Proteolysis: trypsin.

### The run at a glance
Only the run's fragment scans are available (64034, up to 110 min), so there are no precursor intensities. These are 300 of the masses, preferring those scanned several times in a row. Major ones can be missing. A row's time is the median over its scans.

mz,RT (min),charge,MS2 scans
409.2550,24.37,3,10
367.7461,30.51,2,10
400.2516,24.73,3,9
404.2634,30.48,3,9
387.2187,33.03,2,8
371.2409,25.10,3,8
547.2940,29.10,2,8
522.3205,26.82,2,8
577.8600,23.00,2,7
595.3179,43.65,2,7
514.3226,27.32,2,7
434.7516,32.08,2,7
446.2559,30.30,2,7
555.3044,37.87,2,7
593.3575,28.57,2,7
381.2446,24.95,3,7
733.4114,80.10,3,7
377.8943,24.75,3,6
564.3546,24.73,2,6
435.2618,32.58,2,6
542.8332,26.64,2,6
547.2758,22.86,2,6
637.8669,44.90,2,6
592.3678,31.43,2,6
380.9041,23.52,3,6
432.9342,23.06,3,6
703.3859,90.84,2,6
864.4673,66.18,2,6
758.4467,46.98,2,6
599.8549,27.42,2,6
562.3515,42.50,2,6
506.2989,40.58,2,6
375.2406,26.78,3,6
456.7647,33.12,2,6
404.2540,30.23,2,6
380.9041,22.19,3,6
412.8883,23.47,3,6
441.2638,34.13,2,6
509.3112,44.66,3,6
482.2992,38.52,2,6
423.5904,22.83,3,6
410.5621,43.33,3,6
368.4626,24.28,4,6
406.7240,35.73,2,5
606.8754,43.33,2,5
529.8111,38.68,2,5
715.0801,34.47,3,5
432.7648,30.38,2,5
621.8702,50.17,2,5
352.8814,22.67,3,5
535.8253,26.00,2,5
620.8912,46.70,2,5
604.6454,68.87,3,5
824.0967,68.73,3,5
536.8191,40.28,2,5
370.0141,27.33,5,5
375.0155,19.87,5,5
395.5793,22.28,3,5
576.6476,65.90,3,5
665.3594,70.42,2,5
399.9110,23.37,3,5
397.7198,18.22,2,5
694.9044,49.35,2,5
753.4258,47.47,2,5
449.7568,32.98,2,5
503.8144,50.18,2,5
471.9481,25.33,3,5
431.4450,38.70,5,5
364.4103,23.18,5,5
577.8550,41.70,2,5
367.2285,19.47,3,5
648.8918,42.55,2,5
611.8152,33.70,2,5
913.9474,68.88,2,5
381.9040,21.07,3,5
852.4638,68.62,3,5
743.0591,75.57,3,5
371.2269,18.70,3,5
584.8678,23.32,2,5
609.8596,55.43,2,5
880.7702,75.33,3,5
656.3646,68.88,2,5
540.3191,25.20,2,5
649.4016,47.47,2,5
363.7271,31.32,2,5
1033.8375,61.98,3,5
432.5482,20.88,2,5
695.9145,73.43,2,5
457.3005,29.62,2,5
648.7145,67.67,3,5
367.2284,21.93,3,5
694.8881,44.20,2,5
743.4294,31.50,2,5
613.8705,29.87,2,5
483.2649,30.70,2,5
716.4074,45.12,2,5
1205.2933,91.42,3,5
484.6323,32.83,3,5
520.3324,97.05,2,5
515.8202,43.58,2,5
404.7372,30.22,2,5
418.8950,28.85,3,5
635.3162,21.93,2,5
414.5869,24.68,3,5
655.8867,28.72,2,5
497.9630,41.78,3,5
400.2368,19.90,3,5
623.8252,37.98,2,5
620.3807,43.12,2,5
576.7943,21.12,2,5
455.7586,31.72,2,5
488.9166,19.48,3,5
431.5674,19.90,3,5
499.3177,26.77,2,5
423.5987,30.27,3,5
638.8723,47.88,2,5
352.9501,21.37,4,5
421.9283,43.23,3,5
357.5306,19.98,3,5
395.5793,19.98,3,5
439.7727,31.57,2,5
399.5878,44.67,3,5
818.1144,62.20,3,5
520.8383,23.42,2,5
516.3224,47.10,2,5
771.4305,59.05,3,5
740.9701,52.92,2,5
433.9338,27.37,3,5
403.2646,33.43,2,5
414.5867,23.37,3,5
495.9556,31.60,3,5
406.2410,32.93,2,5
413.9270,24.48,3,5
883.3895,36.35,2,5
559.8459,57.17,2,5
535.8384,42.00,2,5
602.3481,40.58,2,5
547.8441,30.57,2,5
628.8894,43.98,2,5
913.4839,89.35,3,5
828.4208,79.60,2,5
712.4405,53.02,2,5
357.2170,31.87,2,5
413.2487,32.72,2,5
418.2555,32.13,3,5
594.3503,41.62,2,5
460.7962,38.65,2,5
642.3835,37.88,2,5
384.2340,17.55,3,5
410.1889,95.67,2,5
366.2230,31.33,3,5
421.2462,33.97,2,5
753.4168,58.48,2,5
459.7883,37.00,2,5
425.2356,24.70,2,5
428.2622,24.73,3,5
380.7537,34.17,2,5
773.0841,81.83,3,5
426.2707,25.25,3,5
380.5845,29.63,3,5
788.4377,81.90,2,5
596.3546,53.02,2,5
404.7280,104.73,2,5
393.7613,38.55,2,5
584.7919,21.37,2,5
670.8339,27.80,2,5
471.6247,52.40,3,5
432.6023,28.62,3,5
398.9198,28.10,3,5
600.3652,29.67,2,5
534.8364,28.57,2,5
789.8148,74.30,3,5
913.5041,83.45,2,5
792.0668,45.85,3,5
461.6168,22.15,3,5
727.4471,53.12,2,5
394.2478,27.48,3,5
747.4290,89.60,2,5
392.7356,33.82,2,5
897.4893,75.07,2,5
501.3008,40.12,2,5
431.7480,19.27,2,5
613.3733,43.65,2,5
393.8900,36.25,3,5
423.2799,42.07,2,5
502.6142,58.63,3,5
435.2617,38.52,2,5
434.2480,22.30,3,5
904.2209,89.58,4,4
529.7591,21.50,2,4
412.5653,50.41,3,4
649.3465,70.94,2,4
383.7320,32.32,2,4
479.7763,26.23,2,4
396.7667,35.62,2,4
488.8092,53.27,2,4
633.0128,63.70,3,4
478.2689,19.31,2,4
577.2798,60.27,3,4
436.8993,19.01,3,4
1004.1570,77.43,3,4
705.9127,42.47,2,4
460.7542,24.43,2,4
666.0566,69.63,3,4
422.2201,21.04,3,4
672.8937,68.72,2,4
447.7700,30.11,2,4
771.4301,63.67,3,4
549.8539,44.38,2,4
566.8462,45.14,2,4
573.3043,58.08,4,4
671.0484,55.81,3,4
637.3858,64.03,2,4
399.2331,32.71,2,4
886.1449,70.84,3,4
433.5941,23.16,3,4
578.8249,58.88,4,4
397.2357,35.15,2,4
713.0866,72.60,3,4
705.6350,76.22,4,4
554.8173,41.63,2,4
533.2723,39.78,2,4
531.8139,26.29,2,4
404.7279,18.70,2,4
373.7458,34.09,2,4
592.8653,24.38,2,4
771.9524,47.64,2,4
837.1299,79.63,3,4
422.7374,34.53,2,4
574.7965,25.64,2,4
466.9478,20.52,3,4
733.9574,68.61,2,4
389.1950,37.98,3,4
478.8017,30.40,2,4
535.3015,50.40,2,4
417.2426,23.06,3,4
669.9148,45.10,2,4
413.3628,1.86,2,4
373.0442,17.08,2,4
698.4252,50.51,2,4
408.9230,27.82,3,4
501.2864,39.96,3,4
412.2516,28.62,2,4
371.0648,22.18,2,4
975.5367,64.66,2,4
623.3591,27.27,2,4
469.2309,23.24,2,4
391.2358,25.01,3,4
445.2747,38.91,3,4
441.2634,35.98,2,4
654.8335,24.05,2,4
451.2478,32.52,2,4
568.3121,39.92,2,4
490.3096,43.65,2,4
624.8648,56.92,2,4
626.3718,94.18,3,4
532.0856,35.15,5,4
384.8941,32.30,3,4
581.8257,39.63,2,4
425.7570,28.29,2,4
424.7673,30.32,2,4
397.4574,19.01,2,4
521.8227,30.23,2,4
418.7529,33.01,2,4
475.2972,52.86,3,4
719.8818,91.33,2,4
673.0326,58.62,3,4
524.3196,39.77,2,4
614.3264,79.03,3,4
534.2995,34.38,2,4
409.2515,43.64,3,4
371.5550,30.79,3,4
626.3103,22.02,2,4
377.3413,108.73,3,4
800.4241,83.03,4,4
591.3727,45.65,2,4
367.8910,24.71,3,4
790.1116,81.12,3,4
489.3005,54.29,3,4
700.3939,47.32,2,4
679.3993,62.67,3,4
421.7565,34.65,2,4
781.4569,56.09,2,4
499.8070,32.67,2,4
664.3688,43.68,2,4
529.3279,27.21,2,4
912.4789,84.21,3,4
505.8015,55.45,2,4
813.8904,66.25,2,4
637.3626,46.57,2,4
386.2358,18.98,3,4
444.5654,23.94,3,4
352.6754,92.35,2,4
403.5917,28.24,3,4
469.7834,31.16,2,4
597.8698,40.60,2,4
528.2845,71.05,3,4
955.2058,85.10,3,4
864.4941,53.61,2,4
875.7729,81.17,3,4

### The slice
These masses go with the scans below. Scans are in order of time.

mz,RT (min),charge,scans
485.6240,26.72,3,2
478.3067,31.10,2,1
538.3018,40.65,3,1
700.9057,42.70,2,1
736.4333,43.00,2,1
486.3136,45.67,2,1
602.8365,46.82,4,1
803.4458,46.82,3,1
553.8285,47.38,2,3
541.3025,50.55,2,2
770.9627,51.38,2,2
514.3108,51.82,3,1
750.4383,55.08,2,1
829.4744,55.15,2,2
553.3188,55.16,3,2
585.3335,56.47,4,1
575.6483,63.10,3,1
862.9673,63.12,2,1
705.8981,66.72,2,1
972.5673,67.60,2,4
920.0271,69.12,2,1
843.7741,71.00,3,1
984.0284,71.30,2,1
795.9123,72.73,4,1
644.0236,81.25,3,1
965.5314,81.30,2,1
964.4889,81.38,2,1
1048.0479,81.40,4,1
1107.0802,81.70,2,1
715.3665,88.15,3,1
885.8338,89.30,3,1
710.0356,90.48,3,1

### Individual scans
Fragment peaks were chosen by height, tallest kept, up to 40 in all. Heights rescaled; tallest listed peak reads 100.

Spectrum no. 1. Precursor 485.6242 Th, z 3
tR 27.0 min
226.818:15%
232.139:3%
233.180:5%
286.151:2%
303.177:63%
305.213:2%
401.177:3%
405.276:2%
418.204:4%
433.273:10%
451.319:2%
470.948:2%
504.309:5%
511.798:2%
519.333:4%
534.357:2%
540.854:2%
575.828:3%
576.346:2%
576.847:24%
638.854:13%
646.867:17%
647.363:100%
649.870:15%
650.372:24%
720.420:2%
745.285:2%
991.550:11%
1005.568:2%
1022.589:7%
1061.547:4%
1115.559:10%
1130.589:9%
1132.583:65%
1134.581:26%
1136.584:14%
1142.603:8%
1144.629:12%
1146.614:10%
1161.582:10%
Hits:
* (tmtpro)-QATK(tmtpro)DAGR [almost certain, 99%]
Labelled peaks:
ion	m/z
y2+	232.139
y3-NH3+	286.151
y3+	303.177
cleaved tag	305.213
y4-NH3+	401.177
a1+	405.276
y4+	418.204
b1+	433.273
b2+	504.309
y7++	511.798
b4++	519.333
b5++	576.847
internal ATK(tmtpro)D	720.420
y7-NH3+	1005.568
y7+	1022.589

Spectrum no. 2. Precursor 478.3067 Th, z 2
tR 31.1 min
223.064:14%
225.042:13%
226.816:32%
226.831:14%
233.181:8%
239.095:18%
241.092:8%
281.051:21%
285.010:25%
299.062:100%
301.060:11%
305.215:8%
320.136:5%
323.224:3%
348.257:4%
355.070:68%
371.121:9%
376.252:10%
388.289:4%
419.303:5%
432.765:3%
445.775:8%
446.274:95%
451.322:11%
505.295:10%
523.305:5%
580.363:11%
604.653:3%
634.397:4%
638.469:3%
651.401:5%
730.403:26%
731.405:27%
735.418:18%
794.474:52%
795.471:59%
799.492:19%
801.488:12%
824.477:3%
Hits: unknown

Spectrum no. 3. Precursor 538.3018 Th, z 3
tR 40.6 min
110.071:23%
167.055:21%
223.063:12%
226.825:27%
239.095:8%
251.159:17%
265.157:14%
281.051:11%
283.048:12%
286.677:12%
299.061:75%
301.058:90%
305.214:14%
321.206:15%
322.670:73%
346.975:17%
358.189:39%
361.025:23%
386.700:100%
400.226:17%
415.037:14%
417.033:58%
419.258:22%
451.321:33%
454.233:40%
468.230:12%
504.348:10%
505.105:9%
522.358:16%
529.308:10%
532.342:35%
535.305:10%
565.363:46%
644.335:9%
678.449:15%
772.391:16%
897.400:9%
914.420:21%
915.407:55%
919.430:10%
Hits:
* (tmtpro)-SHDAGYINK(tmtpro) [almost certain, 99%]
Labelled peaks:
ion	m/z
imm. H	110.071
b2++	265.157
cleaved tag	305.214
b3++	322.670
b4++	358.189
b5++	386.700
y1+	451.321
b6++	468.230
b2+	529.308
y2+	565.363
b3+	644.335
y3+	678.449
b5+	772.391

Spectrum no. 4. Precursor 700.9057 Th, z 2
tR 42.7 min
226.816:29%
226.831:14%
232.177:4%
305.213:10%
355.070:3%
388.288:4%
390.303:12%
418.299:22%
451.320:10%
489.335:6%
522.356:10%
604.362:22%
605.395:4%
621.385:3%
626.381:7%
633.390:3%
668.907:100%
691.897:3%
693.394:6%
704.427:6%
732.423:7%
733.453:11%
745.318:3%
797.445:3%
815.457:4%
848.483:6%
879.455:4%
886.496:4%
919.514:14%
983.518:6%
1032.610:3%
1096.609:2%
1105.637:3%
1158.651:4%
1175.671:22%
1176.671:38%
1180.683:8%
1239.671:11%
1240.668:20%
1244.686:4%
Hits:
* (tmtpro)-IADQM(ox)AK(tmtpro) [almost certain, 99%]
Labelled peaks:
ion	m/z
cleaved tag	305.213
a1+	390.303
b1+	418.299
y1+	451.320
b2+	489.335
y2+	522.356
b3+	604.362
y3-CH4SO+	605.395
prec-CH4SO++	668.907
prec-H2O++	691.897
a4+	704.427
b4+	732.423
y4-CH4SO+	733.453
y4+	797.445
b5-CH4SO+	815.457
y5-CH4SO+	848.483
b5+	879.455
b6-CH4SO+	886.496
y6-CH4SO+	919.514
y6+	983.518

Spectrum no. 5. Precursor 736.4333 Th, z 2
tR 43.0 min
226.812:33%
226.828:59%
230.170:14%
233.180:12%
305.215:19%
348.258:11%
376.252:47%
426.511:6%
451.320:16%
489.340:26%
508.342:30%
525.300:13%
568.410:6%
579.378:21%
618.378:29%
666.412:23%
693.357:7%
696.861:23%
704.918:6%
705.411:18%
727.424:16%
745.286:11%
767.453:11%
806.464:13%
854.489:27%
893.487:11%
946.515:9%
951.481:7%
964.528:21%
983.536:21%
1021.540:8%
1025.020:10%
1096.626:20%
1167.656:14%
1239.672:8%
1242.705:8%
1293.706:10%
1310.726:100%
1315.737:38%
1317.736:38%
Hits:
* (tmtpro)-AIQ(deam)STSAGK(tmtpro) [almost certain, 99%]
Labelled peaks:
ion	m/z
cleaved tag	305.215
a1+	348.258
b1+	376.252
y1+	451.320
b2+	489.340
y2+	508.342
y3+	579.378
b3+	618.378
y4+	666.412
b4+	705.411
prec-H2O++	727.424
y5+	767.453
b5+	806.464
y6+	854.489
b6+	893.487
b7-H2O+	946.515
b7+	964.528
y7+	983.536
b8+	1021.540
y8+	1096.626

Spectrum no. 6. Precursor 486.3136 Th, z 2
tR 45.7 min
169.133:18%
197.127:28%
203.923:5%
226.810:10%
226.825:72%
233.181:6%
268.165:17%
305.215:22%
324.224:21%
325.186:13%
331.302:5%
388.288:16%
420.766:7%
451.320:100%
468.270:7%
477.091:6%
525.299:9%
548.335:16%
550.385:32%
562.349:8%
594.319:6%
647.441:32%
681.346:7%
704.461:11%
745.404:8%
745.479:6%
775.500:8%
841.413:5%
Hits: no confident match

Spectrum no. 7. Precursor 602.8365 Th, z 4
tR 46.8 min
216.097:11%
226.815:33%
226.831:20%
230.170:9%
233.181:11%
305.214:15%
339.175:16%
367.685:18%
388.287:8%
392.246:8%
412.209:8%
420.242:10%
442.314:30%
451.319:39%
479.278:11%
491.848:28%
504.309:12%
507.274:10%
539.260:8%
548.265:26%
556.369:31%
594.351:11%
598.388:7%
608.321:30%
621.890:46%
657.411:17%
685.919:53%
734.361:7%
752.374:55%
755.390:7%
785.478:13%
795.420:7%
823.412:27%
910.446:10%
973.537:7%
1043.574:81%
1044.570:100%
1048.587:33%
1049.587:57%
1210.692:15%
Hits:
* (tmtpro)-SSESGASQGAMEVK(tmtpro)K(tmtpro) [almost certain, 99%]
Labelled peaks:
ion	m/z
internal SQ	216.097
cleaved tag	305.214
b1+	392.246
y2++	442.314
y1+	451.319
b2+	479.278
y3++	491.848
y4++	556.369
b3+	608.321
y5++	621.890
y6++	657.411
y7++	685.919
b5-H2O+	734.361
b5+	752.374
a6+	795.420
b6+	823.412
b7+	910.446

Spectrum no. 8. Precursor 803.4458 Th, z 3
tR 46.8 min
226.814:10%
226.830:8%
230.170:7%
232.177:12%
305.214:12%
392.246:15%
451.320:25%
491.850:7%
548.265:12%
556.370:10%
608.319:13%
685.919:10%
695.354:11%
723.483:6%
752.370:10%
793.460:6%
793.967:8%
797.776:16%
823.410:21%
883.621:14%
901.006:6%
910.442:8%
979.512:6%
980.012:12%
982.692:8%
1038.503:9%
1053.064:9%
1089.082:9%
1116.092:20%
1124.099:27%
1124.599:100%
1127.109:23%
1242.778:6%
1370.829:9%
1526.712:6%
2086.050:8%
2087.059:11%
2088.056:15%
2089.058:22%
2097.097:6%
The same neutral mass as scan 7, in a different charge state and at about the same time. The peaks in common include scan 7's b3+, b5+, b6+, b7+, y1+, y3++, y4++ and y7++.
Hits:
* (tmtpro)-SSESGASQGAMEVK(tmtpro)K(tmtpro) [almost certain, 99%]
Labelled peaks:
ion	m/z
cleaved tag	305.214
b1+	392.246
y1+	451.320
y3++	491.850
y4++	556.370
b3+	608.319
y7++	685.919
b4+	695.354
b5+	752.370
y9++	793.460
y9++ isotope	793.967
prec-NH3+++	797.776
b6+	823.410
y2+	883.621
y12++	901.006
b7+	910.442
b14++	979.512
b14++ isotope	980.012
y3+	982.692
b8+	1038.503
y5+	1242.778
y7+	1370.829

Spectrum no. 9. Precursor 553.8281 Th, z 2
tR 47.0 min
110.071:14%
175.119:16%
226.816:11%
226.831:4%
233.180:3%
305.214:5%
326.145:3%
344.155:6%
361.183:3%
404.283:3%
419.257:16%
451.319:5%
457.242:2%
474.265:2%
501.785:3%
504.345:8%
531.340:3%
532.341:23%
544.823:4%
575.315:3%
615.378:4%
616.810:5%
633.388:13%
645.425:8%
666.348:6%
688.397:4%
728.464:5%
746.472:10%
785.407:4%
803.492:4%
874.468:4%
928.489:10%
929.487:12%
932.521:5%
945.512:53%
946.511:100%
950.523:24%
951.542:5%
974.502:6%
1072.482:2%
Hits:
* (tmtpro)-NLTIGER [almost certain, 99%]
Labelled peaks:
ion	m/z
y1+	175.119
cleaved tag	305.214
y3-NH3+	344.155
y3+	361.183
b1+	419.257
y4-NH3+	457.242
y4+	474.265
a2+	504.345
b2+	532.341
prec-H2O++	544.823
y5+	575.315
b3-H2O+	615.378
b3+	633.388
y6+	688.397
b4-H2O+	728.464
b4+	746.472
b5+	803.492

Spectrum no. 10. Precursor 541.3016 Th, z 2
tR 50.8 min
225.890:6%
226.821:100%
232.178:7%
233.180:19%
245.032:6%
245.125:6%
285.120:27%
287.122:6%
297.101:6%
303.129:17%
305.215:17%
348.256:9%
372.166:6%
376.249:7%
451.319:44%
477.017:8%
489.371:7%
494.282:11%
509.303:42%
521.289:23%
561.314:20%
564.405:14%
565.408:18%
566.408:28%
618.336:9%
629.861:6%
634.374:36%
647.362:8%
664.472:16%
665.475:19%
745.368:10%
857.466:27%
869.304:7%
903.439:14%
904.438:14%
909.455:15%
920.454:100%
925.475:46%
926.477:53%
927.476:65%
Hits: no reliable match

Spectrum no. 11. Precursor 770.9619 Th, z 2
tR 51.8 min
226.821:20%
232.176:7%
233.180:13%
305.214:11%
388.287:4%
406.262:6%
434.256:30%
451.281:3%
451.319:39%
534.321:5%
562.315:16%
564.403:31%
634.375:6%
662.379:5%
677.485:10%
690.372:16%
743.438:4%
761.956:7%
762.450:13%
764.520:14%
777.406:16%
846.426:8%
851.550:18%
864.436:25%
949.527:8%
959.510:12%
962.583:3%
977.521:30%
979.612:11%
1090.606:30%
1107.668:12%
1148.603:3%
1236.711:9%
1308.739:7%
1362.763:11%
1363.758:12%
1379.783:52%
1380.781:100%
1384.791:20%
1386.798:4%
Hits:
* (tmtpro)-EQQSSILK(tmtpro) [almost certain, 99%]
Labelled peaks:
ion	m/z
cleaved tag	305.214
a1+	406.262
b1+	434.256
y1+	451.319
a2+	534.321
b2+	562.315
y2+	564.403
a3+	662.379
y3+	677.485
b3+	690.372
prec-H2O++	761.956
prec-NH3++	762.450
y4+	764.520
b4+	777.406
b5-H2O+	846.426
y5+	851.550
b5+	864.436
a6+	949.527
b6-H2O+	959.510
y6-NH3+	962.583
b6+	977.521
y6+	979.612
b7+	1090.606
y7+	1107.668

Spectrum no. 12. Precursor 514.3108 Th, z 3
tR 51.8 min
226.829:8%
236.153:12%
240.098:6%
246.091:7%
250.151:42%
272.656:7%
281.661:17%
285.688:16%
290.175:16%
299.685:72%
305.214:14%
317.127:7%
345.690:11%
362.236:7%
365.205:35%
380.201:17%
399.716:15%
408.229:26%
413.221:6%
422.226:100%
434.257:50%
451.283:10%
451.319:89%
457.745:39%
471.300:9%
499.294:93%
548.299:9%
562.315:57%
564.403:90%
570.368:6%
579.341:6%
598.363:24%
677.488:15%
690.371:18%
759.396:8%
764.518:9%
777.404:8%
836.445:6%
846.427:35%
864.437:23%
Same neutral mass as scan 11, at another charge and at about the same time. Shared peaks include that scan's b2+, b3+, b4+, b5+, y1+, y2+, y3+ and y4+.
Hits:
* (tmtpro)-EQQSSILK(tmtpro) [almost certain, 99%]
Labelled peaks:
ion	m/z
cleaved tag	305.214
b1+	434.257
y1+	451.319
b2+	562.315
y2+	564.403
y3+	677.488
b3+	690.371
b4-H2O+	759.396
y4+	764.518
b4+	777.404
a5+	836.445
b5-H2O+	846.427
b5+	864.437

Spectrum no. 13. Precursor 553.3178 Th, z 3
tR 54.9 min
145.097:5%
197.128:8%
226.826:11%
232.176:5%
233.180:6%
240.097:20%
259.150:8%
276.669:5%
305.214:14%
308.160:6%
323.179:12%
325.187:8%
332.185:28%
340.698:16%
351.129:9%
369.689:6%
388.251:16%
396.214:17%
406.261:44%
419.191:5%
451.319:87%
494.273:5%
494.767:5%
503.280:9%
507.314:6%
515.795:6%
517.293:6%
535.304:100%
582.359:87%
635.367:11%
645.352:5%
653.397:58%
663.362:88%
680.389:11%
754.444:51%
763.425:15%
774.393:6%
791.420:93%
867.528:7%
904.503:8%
Hits:
* (tmtpro)-TEQQLTAMK(tmtpro) [almost certain, 99%]
Labelled peaks:
ion	m/z
cleaved tag	305.214
b1+	406.261
y1+	451.319
a2+	507.314
b2-H2O+	517.293
b2+	535.304
y2+	582.359
a3+	635.367
b3-H2O+	645.352
y3+	653.397
b3+	663.362
y4+	754.444
a4+	763.425
b4-NH3+	774.393
b4+	791.420
y5+	867.528
b5+	904.503

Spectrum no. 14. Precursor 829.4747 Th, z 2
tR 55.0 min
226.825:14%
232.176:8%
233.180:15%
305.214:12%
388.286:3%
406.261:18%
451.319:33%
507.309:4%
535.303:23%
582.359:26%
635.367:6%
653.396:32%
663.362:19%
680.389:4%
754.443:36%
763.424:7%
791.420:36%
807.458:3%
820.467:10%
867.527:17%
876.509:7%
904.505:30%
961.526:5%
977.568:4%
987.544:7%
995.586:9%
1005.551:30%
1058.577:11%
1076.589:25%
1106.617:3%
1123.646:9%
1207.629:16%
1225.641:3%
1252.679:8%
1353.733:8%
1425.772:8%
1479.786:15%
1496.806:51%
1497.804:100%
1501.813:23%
Same neutral mass as scan 13, in a different charge state and at about the same time. Recurring here: scan 13's b3+, b4+, b5+, y1+, y2+, y3+, y4+ and y5+.
Hits:
* (tmtpro)-TEQQLTAMK(tmtpro) [almost certain, 99%]
Labelled peaks:
ion	m/z
cleaved tag	305.214
b1+	406.261
y1+	451.319
a2+	507.309
b2+	535.303
y2+	582.359
a3+	635.367
y3+	653.396
b3+	663.362
y4+	754.443
a4+	763.424
b4+	791.420
prec-H2O++	820.467
y5+	867.527
a5+	876.509
b5+	904.505
y6-H2O+	977.568
b6-H2O+	987.544
y6+	995.586
b6+	1005.551
b7-H2O+	1058.577
b7+	1076.589
y7-NH3+	1106.617
y7+	1123.646
b8+	1207.629
y8+	1252.679

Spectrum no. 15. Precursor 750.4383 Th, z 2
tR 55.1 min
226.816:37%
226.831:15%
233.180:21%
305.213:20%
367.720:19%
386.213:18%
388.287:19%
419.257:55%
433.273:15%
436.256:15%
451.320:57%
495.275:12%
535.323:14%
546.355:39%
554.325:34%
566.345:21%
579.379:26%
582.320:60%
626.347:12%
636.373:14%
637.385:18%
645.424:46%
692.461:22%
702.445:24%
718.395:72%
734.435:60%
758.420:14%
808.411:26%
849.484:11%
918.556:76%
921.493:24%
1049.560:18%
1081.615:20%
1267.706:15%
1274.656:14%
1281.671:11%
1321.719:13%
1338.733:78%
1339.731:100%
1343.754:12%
Hits:
* (tmtpro)-NYPELQK(tmtpro) [almost certain, 98%]
Labelled peaks:
ion	m/z
cleaved tag	305.213
b1+	419.257
y1+	451.320
a2+	554.325
y2+	579.379
b2+	582.320
y3+	692.461
b4+	808.411
y5+	918.556
b5+	921.493
b6+	1049.560
y6+	1081.615
Probable second peptide in the scan: (tmtpro)-GAIVGM(ox)TGYGESAPADK(tmtpro) (3+, m/z 750.06): b2+ 433.273, b3+ 546.355, y2+ 566.345, y3+ 637.385, b4+ 645.424, b5+ 702.445, y4+ 734.435, b6+ 849.484

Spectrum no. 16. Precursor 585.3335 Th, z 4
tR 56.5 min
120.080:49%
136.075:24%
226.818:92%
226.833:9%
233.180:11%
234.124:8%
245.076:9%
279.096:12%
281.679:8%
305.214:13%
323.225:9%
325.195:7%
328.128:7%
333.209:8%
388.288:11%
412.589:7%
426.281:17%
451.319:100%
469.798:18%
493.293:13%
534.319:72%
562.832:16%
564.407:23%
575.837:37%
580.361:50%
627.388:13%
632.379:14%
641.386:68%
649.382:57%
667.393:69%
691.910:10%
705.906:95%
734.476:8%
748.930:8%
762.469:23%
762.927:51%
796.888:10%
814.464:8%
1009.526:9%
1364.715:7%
Hits:
* (tmtpro)-K(tmtpro)NSETLENFSEK(tmtpro) [almost certain, 99%]
Labelled peaks:
ion	m/z
imm. F	120.080
y2-H2O++	281.679
cleaved tag	305.214
y3-H2O++	325.195
b2++	426.281
y1+	451.319
b3++	469.798
b4++	534.319
b5-H2O++	575.837
y2+	580.361
b6-H2O++	632.379
b6++	641.386
y3-H2O+	649.382
y3+	667.393
b7++	705.906
b8++	762.927
y4+	814.464

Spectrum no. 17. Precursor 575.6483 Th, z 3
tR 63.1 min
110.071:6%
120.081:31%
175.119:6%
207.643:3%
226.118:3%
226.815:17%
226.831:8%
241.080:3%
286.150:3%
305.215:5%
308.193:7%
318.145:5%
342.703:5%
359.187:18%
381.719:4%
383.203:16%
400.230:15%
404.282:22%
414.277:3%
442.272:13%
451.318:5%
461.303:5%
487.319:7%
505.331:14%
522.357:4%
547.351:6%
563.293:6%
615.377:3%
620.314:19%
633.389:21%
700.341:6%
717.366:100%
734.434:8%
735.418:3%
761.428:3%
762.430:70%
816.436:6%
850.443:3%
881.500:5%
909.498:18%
Hits:
* (tmtpro)-VTQEFVPGYPQR [almost certain, 99%]
Labelled peaks:
ion	m/z
imm. F	120.081
y1+	175.119
internal PQ	226.118
y2-NH3+	286.150
cleaved tag	305.215
internal PGY	318.145
y6++	359.187
y3-NH3+	383.203
y3+	400.230
b1+	404.282
b2-H2O+	487.319
b2+	505.331
y4+	563.293
b3-H2O+	615.377
y5+	620.314
b3+	633.389
y6-NH3+	700.341
y6+	717.366
a4+	734.434
b4+	762.430
y7+	816.436
a5+	881.500
b5+	909.498

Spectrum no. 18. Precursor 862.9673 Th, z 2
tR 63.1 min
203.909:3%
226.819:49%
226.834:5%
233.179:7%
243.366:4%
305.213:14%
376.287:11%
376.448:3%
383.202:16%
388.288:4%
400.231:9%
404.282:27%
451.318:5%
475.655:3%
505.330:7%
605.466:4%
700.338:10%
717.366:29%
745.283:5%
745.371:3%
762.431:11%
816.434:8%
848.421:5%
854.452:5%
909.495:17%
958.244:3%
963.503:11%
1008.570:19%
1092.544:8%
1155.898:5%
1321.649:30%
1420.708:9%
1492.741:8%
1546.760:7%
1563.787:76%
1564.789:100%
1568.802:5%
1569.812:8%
Same neutral mass as scan 17, in a different charge state and at about the same time. Shared peaks include scan 17's b1+, b2+, b4+, b5+, y3+, y6+ and y7+.
Hits:
* (tmtpro)-VTQEFVPGYPQR [almost certain, 99%]
Labelled peaks:
ion	m/z
cleaved tag	305.213
a1+	376.287
y3-NH3+	383.202
y3+	400.231
b1+	404.282
b2+	505.330
y6-NH3+	700.338
y6+	717.366
b4+	762.431
y7+	816.434
prec-NH3++	854.452
b5+	909.495
y8+	963.503
b6+	1008.570
y9+	1092.544
y11+	1321.649

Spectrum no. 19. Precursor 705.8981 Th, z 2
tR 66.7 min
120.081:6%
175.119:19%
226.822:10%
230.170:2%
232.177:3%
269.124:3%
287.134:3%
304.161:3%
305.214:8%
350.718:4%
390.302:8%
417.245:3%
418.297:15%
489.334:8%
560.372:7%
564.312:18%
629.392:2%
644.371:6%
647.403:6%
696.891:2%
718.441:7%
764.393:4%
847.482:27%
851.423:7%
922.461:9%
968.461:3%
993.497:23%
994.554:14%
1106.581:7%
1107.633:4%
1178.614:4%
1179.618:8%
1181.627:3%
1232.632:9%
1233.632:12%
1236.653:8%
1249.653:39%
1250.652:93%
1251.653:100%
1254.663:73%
Hits:
* (tmtpro)-LAASAEFIER [almost certain, 99%]
Labelled peaks:
ion	m/z
imm. F	120.081
y1+	175.119
y2-NH3+	287.134
y2+	304.161
cleaved tag	305.214
a1+	390.302
y3+	417.245
b1+	418.297
b2+	489.334
b3+	560.372
y4+	564.312
b4-H2O+	629.392
b4+	647.403
prec-H2O++	696.891
b5+	718.441
y6+	764.393
b6+	847.482
y7+	851.423
y8+	922.461
y9+	993.497
b7+	994.554
b8+	1107.633

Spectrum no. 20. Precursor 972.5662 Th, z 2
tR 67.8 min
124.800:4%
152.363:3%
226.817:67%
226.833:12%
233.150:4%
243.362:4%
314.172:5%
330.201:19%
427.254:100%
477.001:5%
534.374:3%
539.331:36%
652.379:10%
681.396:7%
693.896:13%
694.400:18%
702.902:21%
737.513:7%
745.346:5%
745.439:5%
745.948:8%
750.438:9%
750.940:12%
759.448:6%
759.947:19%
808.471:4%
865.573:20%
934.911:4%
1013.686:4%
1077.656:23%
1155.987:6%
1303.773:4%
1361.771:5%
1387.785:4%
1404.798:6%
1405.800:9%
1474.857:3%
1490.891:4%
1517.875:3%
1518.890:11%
Hits:
* (tmtpro)-K(tmtpro)QPDPETLPPTL [almost certain, 99%]
Labelled peaks:
ion	m/z
y2+	233.150
y3+	330.201
y4+	427.254
b6++	652.379
b7-H2O++	693.896
b7-H2O++ isotope	694.400
b7++	702.902
b1+	737.513
b8-H2O++	750.438
b8-NH3++	750.940
b8++	759.448
b2+	865.573
b4+	1077.656
b7-NH3+	1387.785
b7+	1404.798
b7+ isotope	1405.800
b8+	1517.875

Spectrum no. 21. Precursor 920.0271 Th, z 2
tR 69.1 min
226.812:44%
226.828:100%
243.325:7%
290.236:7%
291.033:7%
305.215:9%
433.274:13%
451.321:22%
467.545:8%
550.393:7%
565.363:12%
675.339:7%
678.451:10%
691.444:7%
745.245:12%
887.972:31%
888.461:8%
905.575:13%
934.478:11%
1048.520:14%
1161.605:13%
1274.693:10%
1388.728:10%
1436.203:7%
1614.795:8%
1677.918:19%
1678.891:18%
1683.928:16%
Hits:
* (tmtpro)-QSGELDNILNK(tmtpro) [almost certain, 99%]
Labelled peaks:
ion	m/z
cleaved tag	305.215
b1+	433.274
y1+	451.321
y2+	565.363
y3+	678.451
y5+	905.575
b6+	934.478
b7+	1048.520
b8+	1161.605
b9+	1274.693
b10+	1388.728

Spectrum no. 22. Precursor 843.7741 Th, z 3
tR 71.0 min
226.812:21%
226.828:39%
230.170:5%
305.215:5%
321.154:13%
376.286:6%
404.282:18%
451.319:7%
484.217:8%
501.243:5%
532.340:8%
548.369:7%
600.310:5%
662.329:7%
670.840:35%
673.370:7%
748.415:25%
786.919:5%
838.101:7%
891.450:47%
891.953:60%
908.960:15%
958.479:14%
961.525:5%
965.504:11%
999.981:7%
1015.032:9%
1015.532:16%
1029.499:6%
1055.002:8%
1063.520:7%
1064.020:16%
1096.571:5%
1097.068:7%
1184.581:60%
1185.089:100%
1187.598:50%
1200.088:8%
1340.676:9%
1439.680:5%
Hits:
* (tmtpro)-VQTDVNLDRPENMIVYYR [almost certain, 99%]
Labelled peaks:
ion	m/z
cleaved tag	305.215
y2-NH3+	321.154
a1+	376.286
b1+	404.282
y3-NH3+	484.217
y3+	501.243
b2+	532.340
y4+	600.310
y10-NH3++	662.329
y10++	670.840
b9++	673.370
b4+	748.415
prec-NH3+++	838.101
y14++	891.450
y14++ isotope	891.953
b13++	908.960
y7+	958.479
b6+	961.525
b14++	965.504
b15++	1015.032
b15++ isotope	1015.532
y17-NH3++	1055.002
y17++	1063.520
y17++ isotope	1064.020
b16++	1096.571
b16++ isotope	1097.068
y9+	1184.581
y10+	1340.676

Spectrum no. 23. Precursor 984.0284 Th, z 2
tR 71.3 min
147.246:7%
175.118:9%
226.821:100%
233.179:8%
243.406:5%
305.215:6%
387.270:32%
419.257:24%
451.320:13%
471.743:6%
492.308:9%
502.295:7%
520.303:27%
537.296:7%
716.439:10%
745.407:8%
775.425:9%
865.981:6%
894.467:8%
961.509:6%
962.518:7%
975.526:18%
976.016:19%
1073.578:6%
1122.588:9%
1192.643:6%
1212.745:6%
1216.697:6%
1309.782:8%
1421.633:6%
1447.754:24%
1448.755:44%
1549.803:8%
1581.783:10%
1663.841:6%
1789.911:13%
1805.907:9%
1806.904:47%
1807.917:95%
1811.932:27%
Hits:
* (tmtpro)-NTPSAANISAYADIVR [highly likely, 90%]
Labelled peaks:
ion	m/z
y1+	175.118
cleaved tag	305.215
y3+	387.270
b1+	419.257
a2+	492.308
y4+	502.295
b2+	520.303
b5+	775.425
y8+	894.467
prec-NH3++	975.526
b8+	1073.578
y11+	1192.643
y14+	1447.754

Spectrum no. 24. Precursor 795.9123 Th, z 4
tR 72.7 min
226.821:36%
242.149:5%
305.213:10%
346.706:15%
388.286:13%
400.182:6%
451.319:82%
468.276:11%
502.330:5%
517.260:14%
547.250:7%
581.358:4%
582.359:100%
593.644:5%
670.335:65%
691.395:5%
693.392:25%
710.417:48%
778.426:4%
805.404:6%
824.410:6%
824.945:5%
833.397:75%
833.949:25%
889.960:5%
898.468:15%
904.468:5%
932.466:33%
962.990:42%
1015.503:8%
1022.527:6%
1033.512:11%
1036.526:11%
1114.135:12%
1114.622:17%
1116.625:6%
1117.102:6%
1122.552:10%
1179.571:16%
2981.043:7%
Hits:
* (tmtpro)-YSDYVTNSK(tmtpro)EEFGDNLQMK(tmtpro) [almost certain, 99%]
Labelled peaks:
ion	m/z
internal LQ	242.149
cleaved tag	305.213
internal GDNL	400.182
y1+	451.319
b1+	468.276
y2+	582.359
b3+	670.335
internal K(tmtpro)EE	691.395
y3-NH3+	693.392
y3+	710.417
internal SK(tmtpro)EE	778.426
a4+	805.404
b9-H2O++	824.945
b4+	833.397
b9++	833.949
b10-NH3++	889.960
b10++	898.468
a5+	904.468
b5+	932.466
b11++	962.990
b6-H2O+	1015.503
b6+	1033.512
b12++	1036.526
b14++	1122.552
b15++	1179.571

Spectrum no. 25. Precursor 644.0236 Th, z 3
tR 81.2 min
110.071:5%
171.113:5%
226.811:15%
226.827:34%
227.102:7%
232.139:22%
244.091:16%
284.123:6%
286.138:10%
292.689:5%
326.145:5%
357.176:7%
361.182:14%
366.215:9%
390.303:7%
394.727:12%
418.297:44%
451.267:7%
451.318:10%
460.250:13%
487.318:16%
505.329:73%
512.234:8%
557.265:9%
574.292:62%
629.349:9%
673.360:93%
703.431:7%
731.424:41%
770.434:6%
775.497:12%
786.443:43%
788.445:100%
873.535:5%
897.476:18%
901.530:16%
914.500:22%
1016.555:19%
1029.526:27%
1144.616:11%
Hits:
* (tmtpro)-ISPEGLDQLVNVEGR [almost certain, 99%]
Labelled peaks:
ion	m/z
internal GL	171.113
internal PE	227.102
y2+	232.139
internal DQ	244.091
internal PEG	284.123
internal GLD	286.138
internal LDQ	357.176
y3+	361.182
a1+	390.303
b1+	418.297
y4+	460.250
b2-H2O+	487.318
b2+	505.329
internal PEGLD	512.234
y5-NH3+	557.265
y5+	574.292
y6+	673.360
a4+	703.431
b4+	731.424
b5-H2O+	770.434
y7+	786.443
b5+	788.445
a6+	873.535
y8-NH3+	897.476
b6+	901.530
y8+	914.500
b7+	1016.555
y9+	1029.526
b8+	1144.616

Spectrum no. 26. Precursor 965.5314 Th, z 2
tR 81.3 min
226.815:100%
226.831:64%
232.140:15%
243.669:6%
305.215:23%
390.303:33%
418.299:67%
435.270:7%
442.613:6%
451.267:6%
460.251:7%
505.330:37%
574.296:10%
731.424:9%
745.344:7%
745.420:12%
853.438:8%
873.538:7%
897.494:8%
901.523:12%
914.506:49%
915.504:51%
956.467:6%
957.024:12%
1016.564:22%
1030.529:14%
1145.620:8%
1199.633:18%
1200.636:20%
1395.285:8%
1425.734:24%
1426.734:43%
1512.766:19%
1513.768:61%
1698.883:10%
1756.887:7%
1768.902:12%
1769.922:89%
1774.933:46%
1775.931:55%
The same neutral mass as scan 25, at another charge and at about the same time. The peaks in common include that scan's b2+, b4+, b6+, b7+, y2+, y4+, y5+ and y8+.
Hits:
* (tmtpro)-ISPEGLDQLVNVEGR [almost certain, 99%]
Labelled peaks:
ion	m/z
y2+	232.140
cleaved tag	305.215
a1+	390.303
b1+	418.299
y4+	460.251
b2+	505.330
y5+	574.296
b4+	731.424
a6+	873.538
b6+	901.523
y8+	914.506
y8+ isotope	915.504
prec-NH3++	957.024
b7+	1016.564
y11+	1199.633
y11+ isotope	1200.636
y13+	1425.734
y14+	1512.766

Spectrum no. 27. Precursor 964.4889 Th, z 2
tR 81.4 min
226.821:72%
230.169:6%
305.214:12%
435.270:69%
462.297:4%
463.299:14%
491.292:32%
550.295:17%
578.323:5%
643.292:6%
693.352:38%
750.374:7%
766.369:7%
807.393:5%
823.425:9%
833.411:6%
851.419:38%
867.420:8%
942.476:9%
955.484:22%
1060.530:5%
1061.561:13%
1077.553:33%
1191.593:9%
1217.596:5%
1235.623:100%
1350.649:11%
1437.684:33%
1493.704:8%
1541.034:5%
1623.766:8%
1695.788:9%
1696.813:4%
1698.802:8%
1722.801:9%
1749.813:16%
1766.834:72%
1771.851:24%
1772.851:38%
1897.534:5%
Hits:
* (tmtpro)-WSDGTPLTSEDFLR [almost certain, 99%]
Labelled peaks:
ion	m/z
cleaved tag	305.214
y3+	435.270
a1+	463.299
b1+	491.292
y4+	550.295
b2+	578.323
internal PLTSED	643.292
b3+	693.352
b4+	750.374
y6+	766.369
a5+	823.425
b5-H2O+	833.411
b5+	851.419
y7+	867.420
prec-H2O++	955.484
y9-NH3+	1060.530
b7+	1061.561
y9+	1077.553
y11+	1235.623
y12+	1350.649
y13+	1437.684
b11+	1493.704

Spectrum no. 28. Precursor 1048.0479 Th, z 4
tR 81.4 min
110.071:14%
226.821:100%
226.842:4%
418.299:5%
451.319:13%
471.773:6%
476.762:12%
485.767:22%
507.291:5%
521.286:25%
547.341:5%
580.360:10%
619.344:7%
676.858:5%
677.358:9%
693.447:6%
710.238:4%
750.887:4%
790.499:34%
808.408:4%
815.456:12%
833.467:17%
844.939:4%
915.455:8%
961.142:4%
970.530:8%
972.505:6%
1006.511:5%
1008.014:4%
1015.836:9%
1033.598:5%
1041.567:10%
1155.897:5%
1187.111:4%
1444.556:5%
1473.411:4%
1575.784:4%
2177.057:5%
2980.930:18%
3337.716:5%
Hits:
* (tmtpro)-IENATHAPVDFDTNIATTITAHDAGYINQPLEK(tmtpro) [highly likely, 90%]
Labelled peaks:
ion	m/z
imm. H	110.071
b1+	418.299
y1+	451.319
b6-H2O++	476.762
b6++	485.767
b7++	521.286
b2+	547.341
y2+	580.360
b9++	619.344
b10++	676.858
y3+	693.447
y4+	790.499
b5-H2O+	815.456
b5+	833.467
y12++	844.939
b14++	915.455
b25+++	961.142
b6+	970.530
b7+	1041.567

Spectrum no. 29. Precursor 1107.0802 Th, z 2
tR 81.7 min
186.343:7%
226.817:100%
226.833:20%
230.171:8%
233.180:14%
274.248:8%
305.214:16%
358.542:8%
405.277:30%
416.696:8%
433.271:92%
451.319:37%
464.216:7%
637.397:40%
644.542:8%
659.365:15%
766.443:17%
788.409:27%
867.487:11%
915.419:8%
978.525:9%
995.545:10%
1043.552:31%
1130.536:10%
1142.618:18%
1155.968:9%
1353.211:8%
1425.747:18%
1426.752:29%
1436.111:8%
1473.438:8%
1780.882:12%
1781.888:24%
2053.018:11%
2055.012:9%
Hits:
* (tmtpro)-QPEEPWFQTEWK(tmtpro) [almost certain, 99%]
Labelled peaks:
ion	m/z
cleaved tag	305.214
a1+	405.277
b1+	433.271
y1+	451.319
y2+	637.397
b3+	659.365
y3+	766.443
b4+	788.409
y4+	867.487
y5-NH3+	978.525
y5+	995.545
y6+	1142.618
y8+	1425.747
y8+ isotope	1426.752
y11+	1780.882
y11+ isotope	1781.888

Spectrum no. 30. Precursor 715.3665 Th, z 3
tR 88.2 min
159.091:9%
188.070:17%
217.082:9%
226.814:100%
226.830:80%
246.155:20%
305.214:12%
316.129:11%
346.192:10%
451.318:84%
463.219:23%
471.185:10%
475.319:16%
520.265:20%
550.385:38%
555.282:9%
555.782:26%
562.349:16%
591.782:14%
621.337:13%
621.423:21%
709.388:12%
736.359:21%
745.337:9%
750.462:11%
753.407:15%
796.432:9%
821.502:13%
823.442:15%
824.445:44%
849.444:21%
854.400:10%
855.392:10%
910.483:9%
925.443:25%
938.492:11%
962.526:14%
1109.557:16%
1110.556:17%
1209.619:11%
Hits:
* (tmtpro)-VASM(ox)SEQELLDIFDAR [almost certain, 99%]
Labelled peaks:
ion	m/z
y2+	246.155
cleaved tag	305.214
b2+	475.319
b3+	562.349
y5+	621.337
b4+	709.388
y6+	736.359
y7+	849.444
y8+	962.526

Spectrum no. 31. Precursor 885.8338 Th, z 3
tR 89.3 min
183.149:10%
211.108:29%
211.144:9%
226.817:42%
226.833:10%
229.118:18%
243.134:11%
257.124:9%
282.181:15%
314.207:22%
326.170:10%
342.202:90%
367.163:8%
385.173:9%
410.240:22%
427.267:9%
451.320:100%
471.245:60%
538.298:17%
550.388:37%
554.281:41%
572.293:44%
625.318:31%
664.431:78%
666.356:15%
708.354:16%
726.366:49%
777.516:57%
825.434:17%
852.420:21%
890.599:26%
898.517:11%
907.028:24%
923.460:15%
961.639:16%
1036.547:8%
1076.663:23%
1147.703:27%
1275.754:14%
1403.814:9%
Hits:
* (ac)-SVIETATVPLAQQQADALLNVK(tmtpro) [almost certain, 99%]
Labelled peaks:
ion	m/z
internal PL-CO	183.149
b2-H2O+	211.108
internal PL	211.144
b2+	229.118
internal IE	243.134
internal QQ	257.124
internal PLA	282.181
a3+	314.207
b3+	342.202
internal PLAQ	410.240
y1+	451.320
b4+	471.245
internal PLAQQ	538.298
y2+	550.388
b5-H2O+	554.281
b5+	572.293
b6-H2O+	625.318
y3+	664.431
internal PLAQQQ	666.356
b7-H2O+	726.366
y4+	777.516
b8-H2O+	825.434
y5+	890.599
y14-NH3++	898.517
y14++	907.028
y6+	961.639
y7+	1076.663
y8+	1147.703
y9+	1275.754
y10+	1403.814

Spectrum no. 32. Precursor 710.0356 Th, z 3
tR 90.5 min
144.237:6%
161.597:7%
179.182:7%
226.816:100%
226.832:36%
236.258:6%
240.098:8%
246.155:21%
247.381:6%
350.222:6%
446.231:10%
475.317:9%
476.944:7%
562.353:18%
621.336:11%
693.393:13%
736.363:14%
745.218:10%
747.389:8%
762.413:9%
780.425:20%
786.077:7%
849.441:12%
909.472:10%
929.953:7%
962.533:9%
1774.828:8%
Relative to scan 30, this peptide measures about 15.99 Da lighter. Recurring here: that scan's b2+, b3+, y2+, y5+, y6+, y7+ and y8+. Moved by the same mass: scan 30's b4+ to 693.393.
Hits:
* (tmtpro)-VASMSEQELLDIFDAR [almost certain, 99%]
Labelled peaks:
ion	m/z
y2+	246.155
b2+	475.317
b3+	562.353
y5+	621.336
b4+	693.393
y6+	736.363
b5-H2O+	762.413
b5+	780.425
y7+	849.441
b6+	909.472
y8+	962.533

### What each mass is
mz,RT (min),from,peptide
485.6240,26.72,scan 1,(tmtpro)-QATK(tmtpro)DAGR
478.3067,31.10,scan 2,unknown
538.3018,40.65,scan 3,(tmtpro)-SHDAGYINK(tmtpro)
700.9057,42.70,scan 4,(tmtpro)-IADQM(ox)AK(tmtpro)
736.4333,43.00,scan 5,(tmtpro)-AIQ(deam)STSAGK(tmtpro)
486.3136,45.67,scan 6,unknown
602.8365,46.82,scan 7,(tmtpro)-SSESGASQGAMEVK(tmtpro)K(tmtpro)
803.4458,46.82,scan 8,(tmtpro)-SSESGASQGAMEVK(tmtpro)K(tmtpro)
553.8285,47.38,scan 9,(tmtpro)-NLTIGER
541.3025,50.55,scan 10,unknown
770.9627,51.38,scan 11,(tmtpro)-EQQSSILK(tmtpro)
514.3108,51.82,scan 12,(tmtpro)-EQQSSILK(tmtpro)
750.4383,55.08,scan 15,(tmtpro)-NYPELQK(tmtpro)
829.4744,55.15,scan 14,(tmtpro)-TEQQLTAMK(tmtpro)
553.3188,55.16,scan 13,(tmtpro)-TEQQLTAMK(tmtpro)
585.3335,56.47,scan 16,(tmtpro)-K(tmtpro)NSETLENFSEK(tmtpro)
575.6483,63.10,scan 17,(tmtpro)-VTQEFVPGYPQR
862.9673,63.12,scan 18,(tmtpro)-VTQEFVPGYPQR
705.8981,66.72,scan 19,(tmtpro)-LAASAEFIER
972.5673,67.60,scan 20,(tmtpro)-K(tmtpro)QPDPETLPPTL
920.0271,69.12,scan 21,(tmtpro)-QSGELDNILNK(tmtpro)
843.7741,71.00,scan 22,(tmtpro)-VQTDVNLDRPENMIVYYR
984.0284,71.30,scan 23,(tmtpro)-NTPSAANISAYADIVR
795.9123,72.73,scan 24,(tmtpro)-YSDYVTNSK(tmtpro)EEFGDNLQMK(tmtpro)
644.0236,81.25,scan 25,(tmtpro)-ISPEGLDQLVNVEGR
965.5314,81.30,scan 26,(tmtpro)-ISPEGLDQLVNVEGR
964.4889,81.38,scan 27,(tmtpro)-WSDGTPLTSEDFLR
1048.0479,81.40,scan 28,(tmtpro)-IENATHAPVDFDTNIATTITAHDAGYINQPLEK(tmtpro)
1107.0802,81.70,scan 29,(tmtpro)-QPEEPWFQTEWK(tmtpro)
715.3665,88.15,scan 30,(tmtpro)-VASM(ox)SEQELLDIFDAR
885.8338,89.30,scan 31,(ac)-SVIETATVPLAQQQADALLNVK(tmtpro)
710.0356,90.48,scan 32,(tmtpro)-VASMSEQELLDIFDAR